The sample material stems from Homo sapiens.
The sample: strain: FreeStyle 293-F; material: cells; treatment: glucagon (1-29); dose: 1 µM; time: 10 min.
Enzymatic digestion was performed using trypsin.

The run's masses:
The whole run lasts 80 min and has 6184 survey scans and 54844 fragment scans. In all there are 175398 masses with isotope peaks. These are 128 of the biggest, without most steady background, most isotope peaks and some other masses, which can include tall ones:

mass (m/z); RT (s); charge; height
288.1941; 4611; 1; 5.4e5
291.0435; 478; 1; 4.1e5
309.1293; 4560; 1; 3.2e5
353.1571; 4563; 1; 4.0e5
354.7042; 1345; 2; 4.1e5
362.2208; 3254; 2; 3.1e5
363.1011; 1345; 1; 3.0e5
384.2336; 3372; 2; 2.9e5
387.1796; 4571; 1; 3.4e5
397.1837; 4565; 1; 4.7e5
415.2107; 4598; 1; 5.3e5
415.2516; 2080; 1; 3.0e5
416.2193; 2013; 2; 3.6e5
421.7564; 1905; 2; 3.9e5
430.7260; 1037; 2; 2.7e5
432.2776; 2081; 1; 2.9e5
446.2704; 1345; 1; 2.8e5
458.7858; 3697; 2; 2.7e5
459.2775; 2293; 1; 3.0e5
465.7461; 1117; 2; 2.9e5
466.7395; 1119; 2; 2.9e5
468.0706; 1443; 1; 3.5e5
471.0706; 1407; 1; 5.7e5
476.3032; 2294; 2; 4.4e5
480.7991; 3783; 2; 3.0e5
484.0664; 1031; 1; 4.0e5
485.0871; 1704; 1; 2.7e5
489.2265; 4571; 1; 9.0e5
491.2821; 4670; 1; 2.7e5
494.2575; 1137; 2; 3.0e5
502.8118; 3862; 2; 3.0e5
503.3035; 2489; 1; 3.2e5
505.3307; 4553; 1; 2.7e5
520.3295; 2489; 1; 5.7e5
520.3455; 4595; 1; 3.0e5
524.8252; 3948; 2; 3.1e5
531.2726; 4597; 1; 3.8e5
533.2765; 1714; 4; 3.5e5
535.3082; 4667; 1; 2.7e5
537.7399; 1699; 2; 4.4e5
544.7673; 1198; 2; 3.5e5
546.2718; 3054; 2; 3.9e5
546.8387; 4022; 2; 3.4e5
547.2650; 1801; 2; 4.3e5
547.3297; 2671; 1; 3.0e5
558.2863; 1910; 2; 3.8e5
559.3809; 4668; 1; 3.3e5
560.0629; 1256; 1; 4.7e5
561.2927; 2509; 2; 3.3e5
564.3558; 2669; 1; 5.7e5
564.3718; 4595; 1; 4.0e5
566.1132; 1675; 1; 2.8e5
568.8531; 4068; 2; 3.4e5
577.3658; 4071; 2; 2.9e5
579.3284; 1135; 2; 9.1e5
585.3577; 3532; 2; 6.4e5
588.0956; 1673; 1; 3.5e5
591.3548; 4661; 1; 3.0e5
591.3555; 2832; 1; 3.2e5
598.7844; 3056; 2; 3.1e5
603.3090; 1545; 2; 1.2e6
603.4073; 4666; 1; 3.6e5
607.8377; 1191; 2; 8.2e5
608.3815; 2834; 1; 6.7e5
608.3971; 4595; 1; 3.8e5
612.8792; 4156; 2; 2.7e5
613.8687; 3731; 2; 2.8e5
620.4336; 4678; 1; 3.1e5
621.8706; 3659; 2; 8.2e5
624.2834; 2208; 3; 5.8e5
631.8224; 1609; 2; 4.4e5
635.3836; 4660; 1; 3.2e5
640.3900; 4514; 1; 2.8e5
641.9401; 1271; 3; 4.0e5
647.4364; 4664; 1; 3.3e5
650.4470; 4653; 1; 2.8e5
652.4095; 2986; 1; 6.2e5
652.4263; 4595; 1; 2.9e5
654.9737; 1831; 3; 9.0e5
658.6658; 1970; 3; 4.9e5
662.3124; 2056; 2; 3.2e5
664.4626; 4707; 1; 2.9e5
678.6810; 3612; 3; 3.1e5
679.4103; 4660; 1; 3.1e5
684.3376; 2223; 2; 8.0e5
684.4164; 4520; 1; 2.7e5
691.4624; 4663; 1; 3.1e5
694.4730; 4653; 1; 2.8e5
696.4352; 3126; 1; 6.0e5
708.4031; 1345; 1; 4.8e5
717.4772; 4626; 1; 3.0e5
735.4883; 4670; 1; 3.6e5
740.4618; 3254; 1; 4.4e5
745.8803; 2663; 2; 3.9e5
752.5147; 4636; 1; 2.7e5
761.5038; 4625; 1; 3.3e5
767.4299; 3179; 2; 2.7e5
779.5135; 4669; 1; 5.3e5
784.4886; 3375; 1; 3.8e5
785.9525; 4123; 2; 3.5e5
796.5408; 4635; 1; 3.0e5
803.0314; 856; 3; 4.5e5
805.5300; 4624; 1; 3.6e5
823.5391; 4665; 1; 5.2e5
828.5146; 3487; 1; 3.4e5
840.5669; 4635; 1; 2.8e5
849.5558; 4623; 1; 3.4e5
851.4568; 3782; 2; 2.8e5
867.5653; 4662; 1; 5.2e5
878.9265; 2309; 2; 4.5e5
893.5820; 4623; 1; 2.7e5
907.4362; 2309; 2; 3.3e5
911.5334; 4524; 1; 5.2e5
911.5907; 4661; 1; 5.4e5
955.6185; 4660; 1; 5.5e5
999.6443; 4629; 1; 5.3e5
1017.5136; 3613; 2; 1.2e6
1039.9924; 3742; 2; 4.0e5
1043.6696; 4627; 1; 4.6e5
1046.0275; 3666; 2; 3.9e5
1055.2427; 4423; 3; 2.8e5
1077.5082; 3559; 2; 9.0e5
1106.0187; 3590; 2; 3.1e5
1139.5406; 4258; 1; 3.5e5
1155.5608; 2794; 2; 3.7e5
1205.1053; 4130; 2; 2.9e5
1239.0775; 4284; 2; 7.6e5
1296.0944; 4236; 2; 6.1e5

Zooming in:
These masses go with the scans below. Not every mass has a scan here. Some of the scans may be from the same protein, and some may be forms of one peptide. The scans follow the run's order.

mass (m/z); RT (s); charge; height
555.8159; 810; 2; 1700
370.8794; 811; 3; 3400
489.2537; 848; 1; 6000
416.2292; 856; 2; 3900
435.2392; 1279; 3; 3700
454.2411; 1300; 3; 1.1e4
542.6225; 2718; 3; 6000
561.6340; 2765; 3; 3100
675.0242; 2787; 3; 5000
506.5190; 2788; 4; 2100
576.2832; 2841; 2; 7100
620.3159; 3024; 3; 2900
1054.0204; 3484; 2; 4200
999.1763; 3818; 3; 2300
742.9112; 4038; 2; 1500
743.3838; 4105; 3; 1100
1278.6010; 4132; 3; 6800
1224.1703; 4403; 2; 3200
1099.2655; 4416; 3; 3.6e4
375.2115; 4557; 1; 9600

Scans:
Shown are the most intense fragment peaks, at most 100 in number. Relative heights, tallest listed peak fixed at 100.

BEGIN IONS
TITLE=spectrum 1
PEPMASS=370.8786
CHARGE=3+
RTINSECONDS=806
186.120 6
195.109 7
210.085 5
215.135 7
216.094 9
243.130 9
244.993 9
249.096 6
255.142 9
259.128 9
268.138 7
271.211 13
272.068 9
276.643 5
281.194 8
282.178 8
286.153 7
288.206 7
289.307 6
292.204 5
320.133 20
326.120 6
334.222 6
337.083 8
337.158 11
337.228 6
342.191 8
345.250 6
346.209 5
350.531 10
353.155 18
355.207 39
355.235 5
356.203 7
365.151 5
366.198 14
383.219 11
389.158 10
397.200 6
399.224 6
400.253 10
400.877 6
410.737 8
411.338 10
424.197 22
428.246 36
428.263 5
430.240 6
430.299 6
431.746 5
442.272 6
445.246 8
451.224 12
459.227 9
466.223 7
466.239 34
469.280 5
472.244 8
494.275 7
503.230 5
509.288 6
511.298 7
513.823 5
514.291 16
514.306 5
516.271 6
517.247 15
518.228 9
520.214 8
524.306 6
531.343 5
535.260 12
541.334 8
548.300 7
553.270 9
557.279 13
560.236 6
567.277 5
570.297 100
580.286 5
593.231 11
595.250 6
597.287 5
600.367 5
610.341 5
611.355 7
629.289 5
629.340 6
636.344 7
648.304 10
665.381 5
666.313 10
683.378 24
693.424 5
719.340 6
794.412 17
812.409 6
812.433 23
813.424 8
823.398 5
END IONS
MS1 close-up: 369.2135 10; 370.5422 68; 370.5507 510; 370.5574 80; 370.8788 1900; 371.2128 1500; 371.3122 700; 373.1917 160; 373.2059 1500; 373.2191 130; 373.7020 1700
Fragment matches: 355.21: y3 +HAK, 570.30: y5 +SQ, 683.38: y6 +I, 342.19: y6^2+, 812.43: y7 +E, 186.12: b1 +(cam)-K, 428.25: b3 +IE, 541.33: b4 +I, 466.24: y4-NH3, 553.27: y5-NH3, 276.64: y5-H2O^2+, 665.38: y6-H2O, 794.41: y7-H2O, 281.19: b2-H2O, 282.18: b2-NH3, 524.31: b4-NH3, 610.34: b5-H2O, 271.21: a2, 400.25: a3, 337.16: internal QHA, 353.16: internal SQH
Putative peptide: (cam)-KIEISQHAK
Conf.: 85%
From: Large ribosomal subunit protein eL43 (RPL37A, P61513)

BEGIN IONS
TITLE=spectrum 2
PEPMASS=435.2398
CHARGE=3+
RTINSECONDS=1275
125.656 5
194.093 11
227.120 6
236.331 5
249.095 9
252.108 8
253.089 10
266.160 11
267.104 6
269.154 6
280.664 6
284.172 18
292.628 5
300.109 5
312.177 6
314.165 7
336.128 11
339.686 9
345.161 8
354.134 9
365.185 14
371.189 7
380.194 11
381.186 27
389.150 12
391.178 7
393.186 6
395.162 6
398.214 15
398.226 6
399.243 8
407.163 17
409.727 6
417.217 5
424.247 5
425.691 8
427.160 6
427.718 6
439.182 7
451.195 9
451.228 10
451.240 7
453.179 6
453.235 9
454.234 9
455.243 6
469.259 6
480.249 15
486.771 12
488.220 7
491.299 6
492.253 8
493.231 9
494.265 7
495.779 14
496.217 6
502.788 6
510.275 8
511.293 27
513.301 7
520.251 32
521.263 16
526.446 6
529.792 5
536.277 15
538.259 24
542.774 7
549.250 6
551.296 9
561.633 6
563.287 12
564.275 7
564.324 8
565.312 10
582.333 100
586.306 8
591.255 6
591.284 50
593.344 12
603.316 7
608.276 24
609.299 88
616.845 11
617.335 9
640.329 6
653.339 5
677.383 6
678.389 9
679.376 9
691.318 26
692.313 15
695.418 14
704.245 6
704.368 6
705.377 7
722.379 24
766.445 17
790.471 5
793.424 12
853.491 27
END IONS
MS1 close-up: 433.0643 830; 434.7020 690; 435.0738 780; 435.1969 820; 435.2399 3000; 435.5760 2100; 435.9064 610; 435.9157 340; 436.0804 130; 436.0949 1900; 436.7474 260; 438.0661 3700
Fragment matches: 284.17: y2 +HK, 398.21: y3 +N, 511.29: y4 +I, 582.33: y5 +A, 695.42: y6 +L, 766.45: y7 +A, 853.49: y8 +S, 495.78: y9^2+ +H, 616.85: y11^2+ +LE, 314.17: b3 +ALE, 451.23: b4 +H, 538.26: b5 +S, 609.30: b6 +A, 722.38: b7 +L, 793.42: b8 +A, 266.16: y2-H2O, 381.19: y3-NH3, 494.27: y4-NH3, 565.31: y5-NH3, 678.39: y6-NH3, 486.77: y9-H2O^2+, 551.30: y10-H2O^2+, 520.25: b5-H2O, 591.28: b6-H2O, 704.37: b7-H2O, 252.11: internal NH, 380.19: internal LEH
Putative peptide: ALEHSALAINHK
Conf.: 99%
From: CTP synthase 1 (CTPS1, P17812) (or a close relative)

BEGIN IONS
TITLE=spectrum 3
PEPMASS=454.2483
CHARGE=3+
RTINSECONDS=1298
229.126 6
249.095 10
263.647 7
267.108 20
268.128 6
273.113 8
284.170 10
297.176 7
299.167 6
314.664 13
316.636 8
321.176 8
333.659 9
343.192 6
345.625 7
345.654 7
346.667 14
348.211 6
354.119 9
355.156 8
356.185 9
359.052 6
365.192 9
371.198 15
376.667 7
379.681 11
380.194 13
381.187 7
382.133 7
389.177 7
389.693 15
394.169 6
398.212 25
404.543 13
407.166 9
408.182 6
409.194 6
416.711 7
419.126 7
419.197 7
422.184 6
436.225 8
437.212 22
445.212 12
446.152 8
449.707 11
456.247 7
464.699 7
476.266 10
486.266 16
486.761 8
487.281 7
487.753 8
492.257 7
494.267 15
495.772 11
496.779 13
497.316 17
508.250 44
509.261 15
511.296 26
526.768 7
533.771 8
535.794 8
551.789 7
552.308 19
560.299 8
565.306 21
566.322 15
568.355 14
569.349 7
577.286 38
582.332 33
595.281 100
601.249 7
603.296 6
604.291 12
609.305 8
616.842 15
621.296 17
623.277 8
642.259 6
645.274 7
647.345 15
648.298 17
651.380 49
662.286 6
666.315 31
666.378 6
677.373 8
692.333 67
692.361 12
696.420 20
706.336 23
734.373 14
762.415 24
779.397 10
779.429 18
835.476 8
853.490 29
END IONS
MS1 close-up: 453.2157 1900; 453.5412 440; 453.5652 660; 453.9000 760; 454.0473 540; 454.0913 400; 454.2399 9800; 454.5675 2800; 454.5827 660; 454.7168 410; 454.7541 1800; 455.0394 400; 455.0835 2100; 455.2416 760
Relative to scan 2, this peptide measures about 57.03 Da heavier. Recurring here: scan 2's y2, y3, y4, y5, y8, y9^2+ and y11^2+. Shifted by that mass: that scan's b3 to 371.20, b4 to 508.25, b5 to 595.28, b6 to 666.32, b7 to 779.40.
Fragment matches: 284.17: y2 +HK, 398.21: y3 +N, 511.30: y4 +I, 582.33: y5 +A, 348.21: y6^2+ +L, 853.49: y8 +SA, 495.77: y9^2+ +H, 560.30: y10^2+ +E, 616.84: y11^2+ +L, 371.20: b3 +(cam)-ALE, 508.25: b4 +H, 595.28: b5 +S, 666.32: b6 +A, 333.66: b6^2+, 779.40: b7 +L, 381.19: y3-NH3, 494.27: y4-NH3, 565.31: y5-NH3, 835.48: y8-H2O, 486.76: y9-H2O^2+, 551.79: y10-NH3^2+, 648.30: b6-H2O, 416.71: b8-H2O^2+, 343.19: a3, 365.19: internal INH, 436.23: internal AINH
Putative peptide: (cam)-ALEHSALAINHK
Conf.: 90%
From: CTP synthase 1 (CTPS1, P17812) (or a close relative)

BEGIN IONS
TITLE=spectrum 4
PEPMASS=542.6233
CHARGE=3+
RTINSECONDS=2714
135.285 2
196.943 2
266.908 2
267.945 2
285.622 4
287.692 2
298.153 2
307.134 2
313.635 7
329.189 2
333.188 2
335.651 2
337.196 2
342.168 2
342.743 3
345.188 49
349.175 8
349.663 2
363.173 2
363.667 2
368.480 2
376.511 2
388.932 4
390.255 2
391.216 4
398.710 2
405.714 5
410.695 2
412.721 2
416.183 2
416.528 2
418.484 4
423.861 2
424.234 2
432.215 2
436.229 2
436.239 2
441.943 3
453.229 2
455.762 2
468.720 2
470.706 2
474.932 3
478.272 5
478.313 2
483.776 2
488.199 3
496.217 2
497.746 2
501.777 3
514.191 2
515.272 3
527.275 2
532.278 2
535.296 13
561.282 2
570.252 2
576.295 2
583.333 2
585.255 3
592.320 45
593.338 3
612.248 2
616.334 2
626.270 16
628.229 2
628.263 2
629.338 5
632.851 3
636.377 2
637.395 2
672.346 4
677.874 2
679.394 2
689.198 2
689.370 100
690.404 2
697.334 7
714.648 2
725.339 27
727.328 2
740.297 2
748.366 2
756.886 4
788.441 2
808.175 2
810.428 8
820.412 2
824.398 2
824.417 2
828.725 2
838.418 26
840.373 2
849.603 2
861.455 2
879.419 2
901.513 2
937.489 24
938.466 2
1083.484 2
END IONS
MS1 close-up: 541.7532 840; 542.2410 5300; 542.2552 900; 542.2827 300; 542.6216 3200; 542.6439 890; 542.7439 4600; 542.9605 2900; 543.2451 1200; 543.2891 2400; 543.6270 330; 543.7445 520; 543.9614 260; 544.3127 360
Fragment matches: 478.27: y4, 535.30: y5 +G, 592.32: y6 +G, 689.37: y7 +P, 345.19: y7^2+, 788.44: y8 +V, 901.51: y9 +L, 756.89: y15^2+, 626.27: b6, 313.64: b6^2+, 725.34: b7 +V, 363.17: b7^2+, 838.42: b8 +L, 937.49: b9 +V, 672.35: y7-NH3, 748.37: y15-NH3^2+, 820.41: b8-H2O, 810.43: a8
Putative peptide: LC(cam)SAHGVLVPGGFGVR
Conf.: 99%
From: CTP synthase 1 (CTPS1, P17812)

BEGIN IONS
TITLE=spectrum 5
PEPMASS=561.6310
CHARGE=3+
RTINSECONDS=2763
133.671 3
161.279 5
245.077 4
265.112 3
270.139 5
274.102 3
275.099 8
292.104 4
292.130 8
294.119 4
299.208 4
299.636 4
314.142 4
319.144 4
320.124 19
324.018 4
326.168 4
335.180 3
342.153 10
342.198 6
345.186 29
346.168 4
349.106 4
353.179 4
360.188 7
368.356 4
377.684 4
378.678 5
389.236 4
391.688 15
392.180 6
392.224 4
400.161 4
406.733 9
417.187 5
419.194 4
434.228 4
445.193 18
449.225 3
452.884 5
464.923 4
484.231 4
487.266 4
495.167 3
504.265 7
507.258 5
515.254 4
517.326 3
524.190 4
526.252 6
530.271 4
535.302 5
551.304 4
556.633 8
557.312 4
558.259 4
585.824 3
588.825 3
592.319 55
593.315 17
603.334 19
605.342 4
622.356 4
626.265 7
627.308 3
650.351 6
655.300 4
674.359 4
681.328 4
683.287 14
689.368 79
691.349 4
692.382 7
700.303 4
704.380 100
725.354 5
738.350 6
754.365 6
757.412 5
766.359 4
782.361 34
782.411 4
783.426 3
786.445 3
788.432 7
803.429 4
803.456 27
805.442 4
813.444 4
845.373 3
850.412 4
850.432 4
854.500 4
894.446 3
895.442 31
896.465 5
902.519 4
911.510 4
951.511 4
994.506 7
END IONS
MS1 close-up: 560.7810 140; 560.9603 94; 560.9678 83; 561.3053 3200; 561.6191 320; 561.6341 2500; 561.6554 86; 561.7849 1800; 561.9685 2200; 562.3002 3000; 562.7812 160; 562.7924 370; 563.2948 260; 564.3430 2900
Fragment matches: 535.30: y5, 592.32: y6 +G, 689.37: y7 +P, 345.19: y7^2+, 788.43: y8 +V, 626.27: b5, 683.29: b6 +G, 342.15: b6^2+, 782.36: b7 +V, 391.69: b7^2+, 895.44: b8 +L, 994.51: b9 +V, 400.16: b3-H2O, 754.37: a7
Putative peptide: (cam)-LC(cam)SAHGVLVPGGFGVR
Conf.: 40%
From: CTP synthase 1 (CTPS1, P17812), if the peptide is right

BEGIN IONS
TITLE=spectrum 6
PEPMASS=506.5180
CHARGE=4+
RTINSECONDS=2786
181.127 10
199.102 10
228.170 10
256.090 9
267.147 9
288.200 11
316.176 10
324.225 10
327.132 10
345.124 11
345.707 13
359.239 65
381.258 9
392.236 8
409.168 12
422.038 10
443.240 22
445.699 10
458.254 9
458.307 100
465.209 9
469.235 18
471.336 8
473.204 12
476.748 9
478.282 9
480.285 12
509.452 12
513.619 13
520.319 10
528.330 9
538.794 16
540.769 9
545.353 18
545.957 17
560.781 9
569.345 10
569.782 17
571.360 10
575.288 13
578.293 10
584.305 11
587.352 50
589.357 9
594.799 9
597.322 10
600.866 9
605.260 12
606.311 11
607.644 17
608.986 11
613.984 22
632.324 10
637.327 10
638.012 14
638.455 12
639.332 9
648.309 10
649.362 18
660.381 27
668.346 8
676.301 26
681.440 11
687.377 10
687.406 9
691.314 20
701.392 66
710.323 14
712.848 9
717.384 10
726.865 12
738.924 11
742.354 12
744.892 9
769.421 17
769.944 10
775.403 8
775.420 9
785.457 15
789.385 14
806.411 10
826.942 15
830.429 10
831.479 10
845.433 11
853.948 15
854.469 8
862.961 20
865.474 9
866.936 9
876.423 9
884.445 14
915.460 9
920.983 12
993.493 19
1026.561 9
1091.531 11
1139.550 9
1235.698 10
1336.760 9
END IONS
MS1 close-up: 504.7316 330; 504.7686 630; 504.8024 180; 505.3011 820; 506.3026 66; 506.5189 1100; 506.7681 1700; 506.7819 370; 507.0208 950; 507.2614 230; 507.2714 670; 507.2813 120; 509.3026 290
Fragment matches: 288.20: y2 +LR, 359.24: y3 +A, 458.31: y4 +V, 587.35: y5 +E, 701.39: y6 +N, 830.43: y7 +E, 993.49: y8 +Y, 769.42: y12^2+, 826.94: y13^2+ +D, 884.45: y14^2+ +D, 637.33: y16^3+ +AA, 789.39: b7, 597.32: b10^2+ +LKY, 569.35: y5-H2O, 687.38: y11-NH3^2+, 228.17: a3, 545.35: internal FRLK
Putative peptide: LAADDFRLKYENEVALR
Conf.: 99%
From: Keratin, type I cytoskeletal 10 (KRT10, P13645) (or a close relative), a common contaminant

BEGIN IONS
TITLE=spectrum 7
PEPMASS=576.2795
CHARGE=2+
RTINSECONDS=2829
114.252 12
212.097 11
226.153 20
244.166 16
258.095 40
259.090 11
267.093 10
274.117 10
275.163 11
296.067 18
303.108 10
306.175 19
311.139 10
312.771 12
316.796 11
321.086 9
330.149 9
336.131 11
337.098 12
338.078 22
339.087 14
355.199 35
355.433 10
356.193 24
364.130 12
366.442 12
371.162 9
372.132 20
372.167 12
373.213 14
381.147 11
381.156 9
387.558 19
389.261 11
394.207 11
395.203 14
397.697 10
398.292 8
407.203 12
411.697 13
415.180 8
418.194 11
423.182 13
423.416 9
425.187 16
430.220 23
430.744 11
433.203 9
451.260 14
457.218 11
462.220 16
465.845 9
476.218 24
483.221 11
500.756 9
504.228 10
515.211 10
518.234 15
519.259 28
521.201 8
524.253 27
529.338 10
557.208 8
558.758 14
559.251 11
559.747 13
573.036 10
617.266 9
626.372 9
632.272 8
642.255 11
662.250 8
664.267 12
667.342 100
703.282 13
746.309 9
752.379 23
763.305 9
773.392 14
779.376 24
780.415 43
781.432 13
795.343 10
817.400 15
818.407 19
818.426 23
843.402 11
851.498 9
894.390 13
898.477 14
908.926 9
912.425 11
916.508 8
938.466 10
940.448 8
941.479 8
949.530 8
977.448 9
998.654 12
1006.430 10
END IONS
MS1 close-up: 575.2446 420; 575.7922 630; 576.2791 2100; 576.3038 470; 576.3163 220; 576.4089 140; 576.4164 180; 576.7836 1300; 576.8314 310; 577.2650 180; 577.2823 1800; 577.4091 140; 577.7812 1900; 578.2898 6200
Fragment matches: 244.17: y2 +PK, 373.21: y3 +E, 667.34: y5 +FF, 780.42: y6 +I, 940.45: y7 +C(cam), 519.26: y8^2+ +P, 372.13: b3 +NPC(cam), 226.15: y2-H2O, 355.20: y3-H2O, 462.22: y7-NH3^2+
Putative peptide: NPC(cam)IFFEPK
Conf.: 99%
From: 2-oxoisovalerate dehydrogenase subunit beta, mitochondrial (BCKDHB, P21953)

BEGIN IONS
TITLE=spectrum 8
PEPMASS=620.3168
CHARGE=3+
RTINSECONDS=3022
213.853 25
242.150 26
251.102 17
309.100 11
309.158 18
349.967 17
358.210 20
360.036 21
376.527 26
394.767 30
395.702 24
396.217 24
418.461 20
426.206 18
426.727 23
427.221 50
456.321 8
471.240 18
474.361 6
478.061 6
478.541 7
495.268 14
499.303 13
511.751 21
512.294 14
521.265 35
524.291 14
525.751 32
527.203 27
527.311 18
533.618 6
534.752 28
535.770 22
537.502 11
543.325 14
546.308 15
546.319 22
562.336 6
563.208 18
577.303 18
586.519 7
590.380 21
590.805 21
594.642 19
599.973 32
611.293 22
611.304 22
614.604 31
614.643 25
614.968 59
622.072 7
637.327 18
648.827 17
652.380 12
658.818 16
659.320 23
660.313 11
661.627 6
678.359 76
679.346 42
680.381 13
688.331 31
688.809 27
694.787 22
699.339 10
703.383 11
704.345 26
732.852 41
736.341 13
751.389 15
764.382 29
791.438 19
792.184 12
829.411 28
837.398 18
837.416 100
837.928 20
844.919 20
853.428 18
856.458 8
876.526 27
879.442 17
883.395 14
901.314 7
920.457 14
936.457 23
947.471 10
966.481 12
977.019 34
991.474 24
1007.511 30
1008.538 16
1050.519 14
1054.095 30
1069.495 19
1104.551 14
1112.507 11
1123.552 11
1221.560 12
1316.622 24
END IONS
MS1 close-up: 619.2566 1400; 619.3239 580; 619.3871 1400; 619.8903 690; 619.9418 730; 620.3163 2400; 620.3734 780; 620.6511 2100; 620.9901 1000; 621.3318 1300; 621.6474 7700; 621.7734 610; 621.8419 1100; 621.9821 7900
Fragment matches: 678.36: y5, 791.44: y6 +I, 396.22: y6^2+, 1007.51: y8 +SE, 1316.62: y11 +HGD, 658.82: y11^2+, 837.42: y14^2+ +PLF, 543.33: b4, 680.38: b5 +H, 426.73: b7^2+ +GD, 534.75: b9^2+ +SE, 648.83: b11^2+ +ID, 546.31: y4-NH3, 1104.55: y9-H2O, 1050.52: b9-H2O, 525.75: b9-H2O^2+, 614.64: p-NH3^3+, 358.21: internal PLF, 495.27: internal PLFH, 659.32: y11^2+ isotope
Putative peptide: (cam)-KPLFHGDSEIDQLFR
Conf.: 85%
Competing matches: K(cam)PLFHGDSEIDQLFR [5%]
Same sequence; the site is what is uncertain.
From: Cyclin-dependent kinase 1 (CDK1, P06493)

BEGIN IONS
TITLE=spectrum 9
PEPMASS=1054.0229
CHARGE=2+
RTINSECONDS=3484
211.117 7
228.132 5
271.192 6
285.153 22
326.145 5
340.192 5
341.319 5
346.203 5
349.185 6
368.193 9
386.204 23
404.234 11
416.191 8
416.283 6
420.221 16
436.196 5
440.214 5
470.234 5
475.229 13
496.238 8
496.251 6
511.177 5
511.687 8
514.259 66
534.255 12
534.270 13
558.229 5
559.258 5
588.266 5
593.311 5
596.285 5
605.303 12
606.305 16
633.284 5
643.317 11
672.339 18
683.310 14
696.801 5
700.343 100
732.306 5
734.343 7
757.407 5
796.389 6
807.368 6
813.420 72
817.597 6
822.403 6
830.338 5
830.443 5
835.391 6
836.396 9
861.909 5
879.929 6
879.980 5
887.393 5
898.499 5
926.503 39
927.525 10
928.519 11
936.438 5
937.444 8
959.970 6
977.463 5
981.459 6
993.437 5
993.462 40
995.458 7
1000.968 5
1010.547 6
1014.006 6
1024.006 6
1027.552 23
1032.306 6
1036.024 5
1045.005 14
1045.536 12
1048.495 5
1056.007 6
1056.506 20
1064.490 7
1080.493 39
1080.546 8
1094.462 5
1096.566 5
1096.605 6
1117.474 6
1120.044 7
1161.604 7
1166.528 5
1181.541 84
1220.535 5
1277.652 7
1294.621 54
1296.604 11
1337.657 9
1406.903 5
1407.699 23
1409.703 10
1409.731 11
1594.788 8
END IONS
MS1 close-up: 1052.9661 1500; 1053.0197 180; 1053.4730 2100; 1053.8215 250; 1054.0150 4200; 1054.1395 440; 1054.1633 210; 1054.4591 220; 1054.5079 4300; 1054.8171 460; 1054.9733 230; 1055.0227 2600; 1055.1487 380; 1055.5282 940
Fragment matches: no ion series assigned
Putative peptide: none found

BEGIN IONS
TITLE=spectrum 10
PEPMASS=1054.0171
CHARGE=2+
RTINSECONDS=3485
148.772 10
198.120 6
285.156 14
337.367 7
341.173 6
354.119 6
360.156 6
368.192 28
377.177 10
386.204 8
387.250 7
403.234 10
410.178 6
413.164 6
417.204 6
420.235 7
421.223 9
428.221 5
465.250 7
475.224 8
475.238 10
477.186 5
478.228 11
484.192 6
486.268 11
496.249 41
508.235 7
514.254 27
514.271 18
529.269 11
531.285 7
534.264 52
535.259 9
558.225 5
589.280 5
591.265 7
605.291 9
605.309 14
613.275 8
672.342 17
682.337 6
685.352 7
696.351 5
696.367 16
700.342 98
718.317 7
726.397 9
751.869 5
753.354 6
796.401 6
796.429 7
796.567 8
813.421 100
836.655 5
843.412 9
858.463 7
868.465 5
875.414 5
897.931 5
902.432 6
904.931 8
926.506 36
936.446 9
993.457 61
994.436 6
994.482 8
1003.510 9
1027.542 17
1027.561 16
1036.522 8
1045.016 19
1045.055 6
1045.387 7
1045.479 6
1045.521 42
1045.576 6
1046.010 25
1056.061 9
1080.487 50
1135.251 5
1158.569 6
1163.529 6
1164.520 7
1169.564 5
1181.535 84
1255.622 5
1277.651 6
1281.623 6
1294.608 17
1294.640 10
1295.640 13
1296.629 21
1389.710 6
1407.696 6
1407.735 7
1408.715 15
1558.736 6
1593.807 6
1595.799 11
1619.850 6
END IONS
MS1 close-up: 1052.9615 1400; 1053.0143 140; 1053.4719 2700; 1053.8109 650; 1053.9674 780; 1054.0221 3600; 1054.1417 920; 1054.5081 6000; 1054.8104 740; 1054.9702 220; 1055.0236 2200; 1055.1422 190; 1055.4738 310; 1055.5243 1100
Fragment matches: no ion series assigned
Putative peptide: none found

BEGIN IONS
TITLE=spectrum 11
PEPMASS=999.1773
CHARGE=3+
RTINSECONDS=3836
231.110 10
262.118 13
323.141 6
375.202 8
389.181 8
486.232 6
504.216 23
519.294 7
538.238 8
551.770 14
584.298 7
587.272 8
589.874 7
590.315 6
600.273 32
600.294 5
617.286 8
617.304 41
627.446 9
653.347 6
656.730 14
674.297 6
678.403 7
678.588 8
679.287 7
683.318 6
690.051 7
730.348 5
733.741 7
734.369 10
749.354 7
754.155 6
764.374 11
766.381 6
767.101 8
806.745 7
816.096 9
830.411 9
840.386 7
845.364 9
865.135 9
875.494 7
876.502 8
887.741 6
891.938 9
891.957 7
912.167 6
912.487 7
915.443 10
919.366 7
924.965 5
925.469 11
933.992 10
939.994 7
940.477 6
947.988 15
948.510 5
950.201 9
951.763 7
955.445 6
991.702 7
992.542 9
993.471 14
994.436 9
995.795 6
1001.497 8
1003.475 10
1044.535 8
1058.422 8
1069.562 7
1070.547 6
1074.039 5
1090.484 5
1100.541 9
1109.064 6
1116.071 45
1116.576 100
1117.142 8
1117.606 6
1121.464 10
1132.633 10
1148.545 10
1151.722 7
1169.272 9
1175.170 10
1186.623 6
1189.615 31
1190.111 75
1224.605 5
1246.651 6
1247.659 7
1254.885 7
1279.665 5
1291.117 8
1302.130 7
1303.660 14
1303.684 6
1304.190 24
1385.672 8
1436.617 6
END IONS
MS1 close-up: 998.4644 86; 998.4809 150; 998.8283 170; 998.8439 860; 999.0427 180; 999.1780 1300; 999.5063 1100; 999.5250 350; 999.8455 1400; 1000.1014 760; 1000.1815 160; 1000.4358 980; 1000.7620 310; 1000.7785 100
Fragment matches: 1003.48: y9, 1100.54: y10 +P, 939.99: y17^2+, 1116.07: y21^2+, 1189.62: y22^2+ +F, 262.12: b2 +NF, 504.22: b4 +QN, 617.30: b5 +I, 764.37: b6 +F, 734.37: b13^2+, 947.99: b17^2+, 600.27: b5-NH3, 940.48: b8-H2O, 1302.13: b24-NH3^2+, 375.20: internal NIF, 1116.58: y21^2+ isotope, 1190.11: y22^2+ isotope
Putative peptide: NFQNIFPPSATLHLSNIPPSVSEEDLK isolated at M+1
Conf.: 75%
Competing matches: NFQNIFPPSATLHLSN(deam)IPPSVSEEDLK [15%]
A deamidated peptide is hard to tell from a heavier isotope of the unmodified one.
From: Polypyrimidine tract-binding protein 1 (PTBP1, P26599)

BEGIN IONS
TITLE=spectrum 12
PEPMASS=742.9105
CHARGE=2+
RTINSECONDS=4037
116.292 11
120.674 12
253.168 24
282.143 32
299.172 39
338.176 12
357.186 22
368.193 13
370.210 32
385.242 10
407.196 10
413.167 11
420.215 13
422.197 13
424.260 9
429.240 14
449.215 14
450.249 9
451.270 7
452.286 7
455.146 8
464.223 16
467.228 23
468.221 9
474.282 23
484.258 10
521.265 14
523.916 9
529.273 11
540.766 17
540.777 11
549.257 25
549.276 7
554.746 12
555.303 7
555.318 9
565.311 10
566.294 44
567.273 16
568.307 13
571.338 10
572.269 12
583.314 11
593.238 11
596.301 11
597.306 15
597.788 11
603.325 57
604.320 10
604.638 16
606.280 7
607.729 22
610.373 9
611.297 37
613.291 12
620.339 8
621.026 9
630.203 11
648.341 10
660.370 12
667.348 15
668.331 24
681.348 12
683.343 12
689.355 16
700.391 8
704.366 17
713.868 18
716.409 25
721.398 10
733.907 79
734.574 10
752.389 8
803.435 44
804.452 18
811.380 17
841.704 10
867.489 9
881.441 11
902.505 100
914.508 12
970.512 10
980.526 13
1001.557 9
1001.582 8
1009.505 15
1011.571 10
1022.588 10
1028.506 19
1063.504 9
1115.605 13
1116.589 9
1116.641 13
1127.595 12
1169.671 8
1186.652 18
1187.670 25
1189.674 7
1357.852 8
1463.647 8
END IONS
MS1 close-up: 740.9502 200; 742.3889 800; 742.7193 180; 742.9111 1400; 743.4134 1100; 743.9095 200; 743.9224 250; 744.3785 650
Fragment matches: 474.28: y3 +WLR, 603.33: y4 +E, 716.41: y5 +L, 803.44: y6 +S, 902.51: y7 +V, 1001.58: y8 +V, 1115.61: y9 +N, 1186.65: y10 +A, 299.17: b3 +QGL, 370.21: b4 +A, 484.26: b5 +N, 583.31: b6 +V, 282.14: b3-NH3, 467.23: b5-NH3, 565.31: b6-H2O, 566.29: b6-NH3, 752.39: b8-NH3, 733.91: p-H2O^2+
Putative peptide: QGLANVVSLEWLR
Conf.: 99%
From: Ubiquitin-protein ligase E3C (UBE3C, Q15386)

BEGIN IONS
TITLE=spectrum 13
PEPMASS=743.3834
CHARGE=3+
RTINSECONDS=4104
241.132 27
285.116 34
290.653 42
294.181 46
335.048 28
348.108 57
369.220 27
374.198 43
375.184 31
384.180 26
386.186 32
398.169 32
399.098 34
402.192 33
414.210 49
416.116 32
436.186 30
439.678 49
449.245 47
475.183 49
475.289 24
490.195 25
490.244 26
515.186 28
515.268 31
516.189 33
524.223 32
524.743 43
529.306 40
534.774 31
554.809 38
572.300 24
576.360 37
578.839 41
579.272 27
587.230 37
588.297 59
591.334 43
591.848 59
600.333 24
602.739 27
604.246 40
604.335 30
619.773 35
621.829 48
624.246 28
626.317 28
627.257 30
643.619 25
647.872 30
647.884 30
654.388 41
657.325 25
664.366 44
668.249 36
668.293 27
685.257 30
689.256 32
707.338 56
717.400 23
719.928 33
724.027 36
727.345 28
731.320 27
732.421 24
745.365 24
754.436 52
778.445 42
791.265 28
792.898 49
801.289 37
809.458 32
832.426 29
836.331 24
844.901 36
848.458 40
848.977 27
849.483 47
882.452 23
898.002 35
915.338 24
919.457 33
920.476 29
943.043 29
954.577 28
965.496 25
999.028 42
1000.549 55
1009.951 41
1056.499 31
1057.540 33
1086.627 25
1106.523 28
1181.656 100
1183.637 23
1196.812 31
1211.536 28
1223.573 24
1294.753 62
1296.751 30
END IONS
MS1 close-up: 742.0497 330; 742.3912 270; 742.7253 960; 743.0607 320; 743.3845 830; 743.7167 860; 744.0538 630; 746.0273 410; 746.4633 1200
Fragment matches: 745.37: y5, 1181.66: y9, 591.33: y9^2+, 1294.75: y10 +L, 647.88: y10^2+, 754.44: y12^2+ +NV, 848.46: y14^2+ +TS, 898.00: y15^2+ +V, 999.03: y17^2+ +DS, 727.35: y5-H2O, 416.12: b4-H2O, 515.19: b5-H2O
Putative peptide: AC(cam)DSVTSNVLPLLLEQFH(cam)K
Conf.: 30%
Competing matches: AC(cam)DSVTSNVLPLLLE(cam)QFHK [10%]
Same sequence; the site is what is uncertain.
From: MMS19 nucleotide excision repair protein homolog (MMS19, Q96T76), if the peptide is right

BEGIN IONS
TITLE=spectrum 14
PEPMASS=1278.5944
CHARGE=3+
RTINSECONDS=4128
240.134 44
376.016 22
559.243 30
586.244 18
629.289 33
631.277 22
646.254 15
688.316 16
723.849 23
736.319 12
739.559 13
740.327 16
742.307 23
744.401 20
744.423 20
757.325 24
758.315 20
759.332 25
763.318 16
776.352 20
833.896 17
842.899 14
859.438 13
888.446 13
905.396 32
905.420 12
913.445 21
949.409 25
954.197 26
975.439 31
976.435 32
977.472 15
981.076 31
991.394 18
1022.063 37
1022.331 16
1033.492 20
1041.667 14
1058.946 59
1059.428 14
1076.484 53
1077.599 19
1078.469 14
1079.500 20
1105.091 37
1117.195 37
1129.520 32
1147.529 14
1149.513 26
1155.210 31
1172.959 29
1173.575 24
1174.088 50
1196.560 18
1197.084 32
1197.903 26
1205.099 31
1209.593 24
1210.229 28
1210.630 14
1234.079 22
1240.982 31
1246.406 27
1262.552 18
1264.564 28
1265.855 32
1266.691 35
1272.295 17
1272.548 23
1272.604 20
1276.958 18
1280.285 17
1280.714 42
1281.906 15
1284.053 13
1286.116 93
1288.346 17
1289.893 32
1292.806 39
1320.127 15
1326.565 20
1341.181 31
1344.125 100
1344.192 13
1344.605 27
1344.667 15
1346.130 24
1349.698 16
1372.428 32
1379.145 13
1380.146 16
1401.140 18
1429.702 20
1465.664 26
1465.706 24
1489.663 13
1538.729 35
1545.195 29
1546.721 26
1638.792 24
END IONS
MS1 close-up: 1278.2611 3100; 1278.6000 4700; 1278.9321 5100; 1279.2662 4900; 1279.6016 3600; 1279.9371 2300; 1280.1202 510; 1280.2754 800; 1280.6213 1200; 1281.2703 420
Fragment matches: 744.40: y6, 859.44: y7 +D, 1033.49: y9 +SS, 1196.56: y10 +Y, 723.85: y12^2+ +HI, 833.90: y14^2+ +GY, 1286.12: y22^2+, 1379.15: y24^2+ +AD, 1429.70: y25^2+ +T, 1538.73: y27^2+ +FA, 629.29: b6, 757.33: b7 +Q, 975.44: b9 +FA, 1076.48: b10 +T, 1147.53: b11 +A, 1262.55: b12 +D, 1545.20: b28^2+, 1129.52: b11-H2O, 1272.60: p-NH3^3+, 976.44: b9 isotope
Putative peptide: EIEDAAQFATADPEPPLEELGYHIYSSDPPFEVR isolated at M+1
Conf.: 60%
From: Pyruvate dehydrogenase E1 component subunit alpha, somatic form, mitochondrial (PDHA1, P08559), if the peptide is right

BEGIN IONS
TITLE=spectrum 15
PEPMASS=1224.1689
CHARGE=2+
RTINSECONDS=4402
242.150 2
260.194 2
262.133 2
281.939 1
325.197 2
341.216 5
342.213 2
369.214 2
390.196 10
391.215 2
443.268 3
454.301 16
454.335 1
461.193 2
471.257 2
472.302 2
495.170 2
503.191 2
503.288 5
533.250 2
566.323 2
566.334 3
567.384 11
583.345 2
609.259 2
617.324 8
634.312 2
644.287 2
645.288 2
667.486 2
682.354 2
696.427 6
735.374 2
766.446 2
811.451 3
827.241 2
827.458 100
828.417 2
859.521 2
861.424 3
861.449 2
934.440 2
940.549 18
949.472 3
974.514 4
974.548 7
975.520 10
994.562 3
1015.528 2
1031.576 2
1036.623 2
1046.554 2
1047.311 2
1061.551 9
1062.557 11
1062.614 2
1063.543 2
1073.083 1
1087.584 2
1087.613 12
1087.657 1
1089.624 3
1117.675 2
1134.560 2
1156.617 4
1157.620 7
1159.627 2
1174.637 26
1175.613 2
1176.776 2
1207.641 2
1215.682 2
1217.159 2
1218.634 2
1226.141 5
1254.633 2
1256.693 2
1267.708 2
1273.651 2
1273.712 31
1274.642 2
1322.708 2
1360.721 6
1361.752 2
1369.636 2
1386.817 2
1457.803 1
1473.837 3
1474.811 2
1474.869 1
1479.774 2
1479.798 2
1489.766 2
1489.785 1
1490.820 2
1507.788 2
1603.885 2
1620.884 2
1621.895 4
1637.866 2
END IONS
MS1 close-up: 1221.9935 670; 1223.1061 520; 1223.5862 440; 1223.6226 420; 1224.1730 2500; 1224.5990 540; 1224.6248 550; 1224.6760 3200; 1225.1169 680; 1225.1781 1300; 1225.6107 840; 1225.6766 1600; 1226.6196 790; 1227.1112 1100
Fragment matches: 390.20: y3 +QDK, 503.29: y4 +I, 617.32: y5 +N, 827.46: y7 +PL, 940.55: y8 +I, 1087.61: y9 +F, 1386.82: y12 +LVS, 1473.84: y13 +S, 341.22: b3 +LVQ, 454.30: b4 +L, 567.38: b5 +I, 696.43: b6 +E, 811.45: b7 +D, 974.51: b8 +Y, 1061.55: b9 +S, 1174.64: b10 +L, 1273.71: b11 +V, 1360.72: b12 +S, 1507.79: b13 +F, 1620.88: b14 +I, 1156.62: b10-H2O, 1157.62: b10-NH3, 1256.69: b11-NH3, 1489.79: b13-H2O, 1603.89: b14-NH3, 1479.80: a13, 242.15: internal QL, 495.17: internal EDYS, 1062.56: b9 isotope
Putative peptide: LVQLIEDYSLVSFIPLNIQDK
Conf.: 99%
From: GPN-loop GTPase 2 (GPN2, Q9H9Y4)

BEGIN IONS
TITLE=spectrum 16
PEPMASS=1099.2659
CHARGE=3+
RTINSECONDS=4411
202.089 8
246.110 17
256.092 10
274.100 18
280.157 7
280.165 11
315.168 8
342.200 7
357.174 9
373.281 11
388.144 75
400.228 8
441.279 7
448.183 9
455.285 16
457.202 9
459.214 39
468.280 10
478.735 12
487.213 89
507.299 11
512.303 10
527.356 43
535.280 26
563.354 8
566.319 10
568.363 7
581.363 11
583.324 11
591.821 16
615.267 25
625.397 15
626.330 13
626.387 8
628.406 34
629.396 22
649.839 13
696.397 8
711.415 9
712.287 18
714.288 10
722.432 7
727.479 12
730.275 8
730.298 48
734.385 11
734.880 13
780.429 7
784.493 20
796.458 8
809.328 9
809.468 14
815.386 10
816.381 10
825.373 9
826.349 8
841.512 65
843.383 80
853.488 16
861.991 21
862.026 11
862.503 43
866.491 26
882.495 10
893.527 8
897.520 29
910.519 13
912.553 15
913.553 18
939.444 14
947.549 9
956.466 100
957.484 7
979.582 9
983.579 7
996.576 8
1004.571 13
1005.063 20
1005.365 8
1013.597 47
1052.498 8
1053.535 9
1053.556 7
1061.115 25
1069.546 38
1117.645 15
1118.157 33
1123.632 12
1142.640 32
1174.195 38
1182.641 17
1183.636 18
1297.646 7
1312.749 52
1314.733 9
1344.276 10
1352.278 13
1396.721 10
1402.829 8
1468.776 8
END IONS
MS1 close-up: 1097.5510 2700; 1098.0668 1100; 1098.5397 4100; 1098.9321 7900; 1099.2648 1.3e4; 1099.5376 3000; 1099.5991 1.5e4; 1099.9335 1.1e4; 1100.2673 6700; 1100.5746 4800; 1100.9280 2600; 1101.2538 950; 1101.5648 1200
Fragment matches: 373.28: y3 +LIK, 274.10: b2 +(cam)-SE, 388.14: b3 +N, 487.21: b4 +V, 615.27: b5 +Q, 730.30: b6 +D, 843.38: b7 +L, 956.47: b8 +L, 1069.55: b9 +L, 1182.64: b10 +L, 1297.65: b11 +D, 1396.72: b12 +V, 1314.73: y13-NH3, 256.09: b2-H2O, 712.29: b6-H2O, 825.37: b7-H2O, 826.35: b7-NH3, 939.44: b8-NH3, 246.11: a2, 815.39: a7, 342.20: internal DLL, 357.17: internal QDL, 455.29: internal DLLL, 457.20: internal NVQD, 468.28: internal PLSLG, 581.36: internal PLSLGI, 1183.64: b10 isotope
Putative peptide: (cam)-SENVQDLLLLDVTPLSLGIETAGGVMTVLIK
Conf.: 40%
From: Heat shock cognate 71 kDa protein (HSPA8, P11142), if the peptide is right

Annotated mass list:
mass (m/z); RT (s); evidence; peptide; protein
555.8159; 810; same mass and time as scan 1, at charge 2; (cam)-KIEISQHAK; RPL37A
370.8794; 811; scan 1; (cam)-KIEISQHAK; RPL37A
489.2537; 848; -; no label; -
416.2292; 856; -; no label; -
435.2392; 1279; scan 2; ALEHSALAINHK; CTPS1 (or a close relative)
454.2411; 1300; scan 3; (cam)-ALEHSALAINHK; CTPS1 (or a close relative)
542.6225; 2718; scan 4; LC(cam)SAHGVLVPGGFGVR; CTPS1
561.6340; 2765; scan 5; (cam)-LC(cam)SAHGVLVPGGFGVR (only a guess); CTPS1, if the peptide is right
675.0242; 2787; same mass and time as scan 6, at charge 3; LAADDFRLKYENEVALR; KRT10 (or a close relative), a contaminant
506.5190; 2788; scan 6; LAADDFRLKYENEVALR; KRT10 (or a close relative), a contaminant
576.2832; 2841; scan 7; NPC(cam)IFFEPK; BCKDHB
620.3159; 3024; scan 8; (cam)-KPLFHGDSEIDQLFR (site uncertain); CDK1
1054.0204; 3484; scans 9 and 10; no label; -
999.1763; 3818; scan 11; NFQNIFPPSATLHLSNIPPSVSEEDLK isolated at M+1 (uncertain); PTBP1
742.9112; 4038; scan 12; QGLANVVSLEWLR; UBE3C
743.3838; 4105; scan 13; AC(cam)DSVTSNVLPLLLEQFH(cam)K (only a guess); MMS19, if the peptide is right
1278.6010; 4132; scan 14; EIEDAAQFATADPEPPLEELGYHIYSSDPPFEVR isolated at M+1 (uncertain); PDHA1, if the peptide is right
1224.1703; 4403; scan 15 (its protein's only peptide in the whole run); LVQLIEDYSLVSFIPLNIQDK; GPN2 (rests on one peptide)
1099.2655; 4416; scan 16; (cam)-SENVQDLLLLDVTPLSLGIETAGGVMTVLIK (only a guess); HSPA8, if the peptide is right
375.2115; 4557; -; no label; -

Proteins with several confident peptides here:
- Scans 2, 3 and 4: 2 peptides of CTP synthase 1 (CTPS1, P17812). These scans cover residues 320-331 and 361-376 of its 591 residues. 1 of the peptides could also come from a close relative. Scan 5 may belong here too.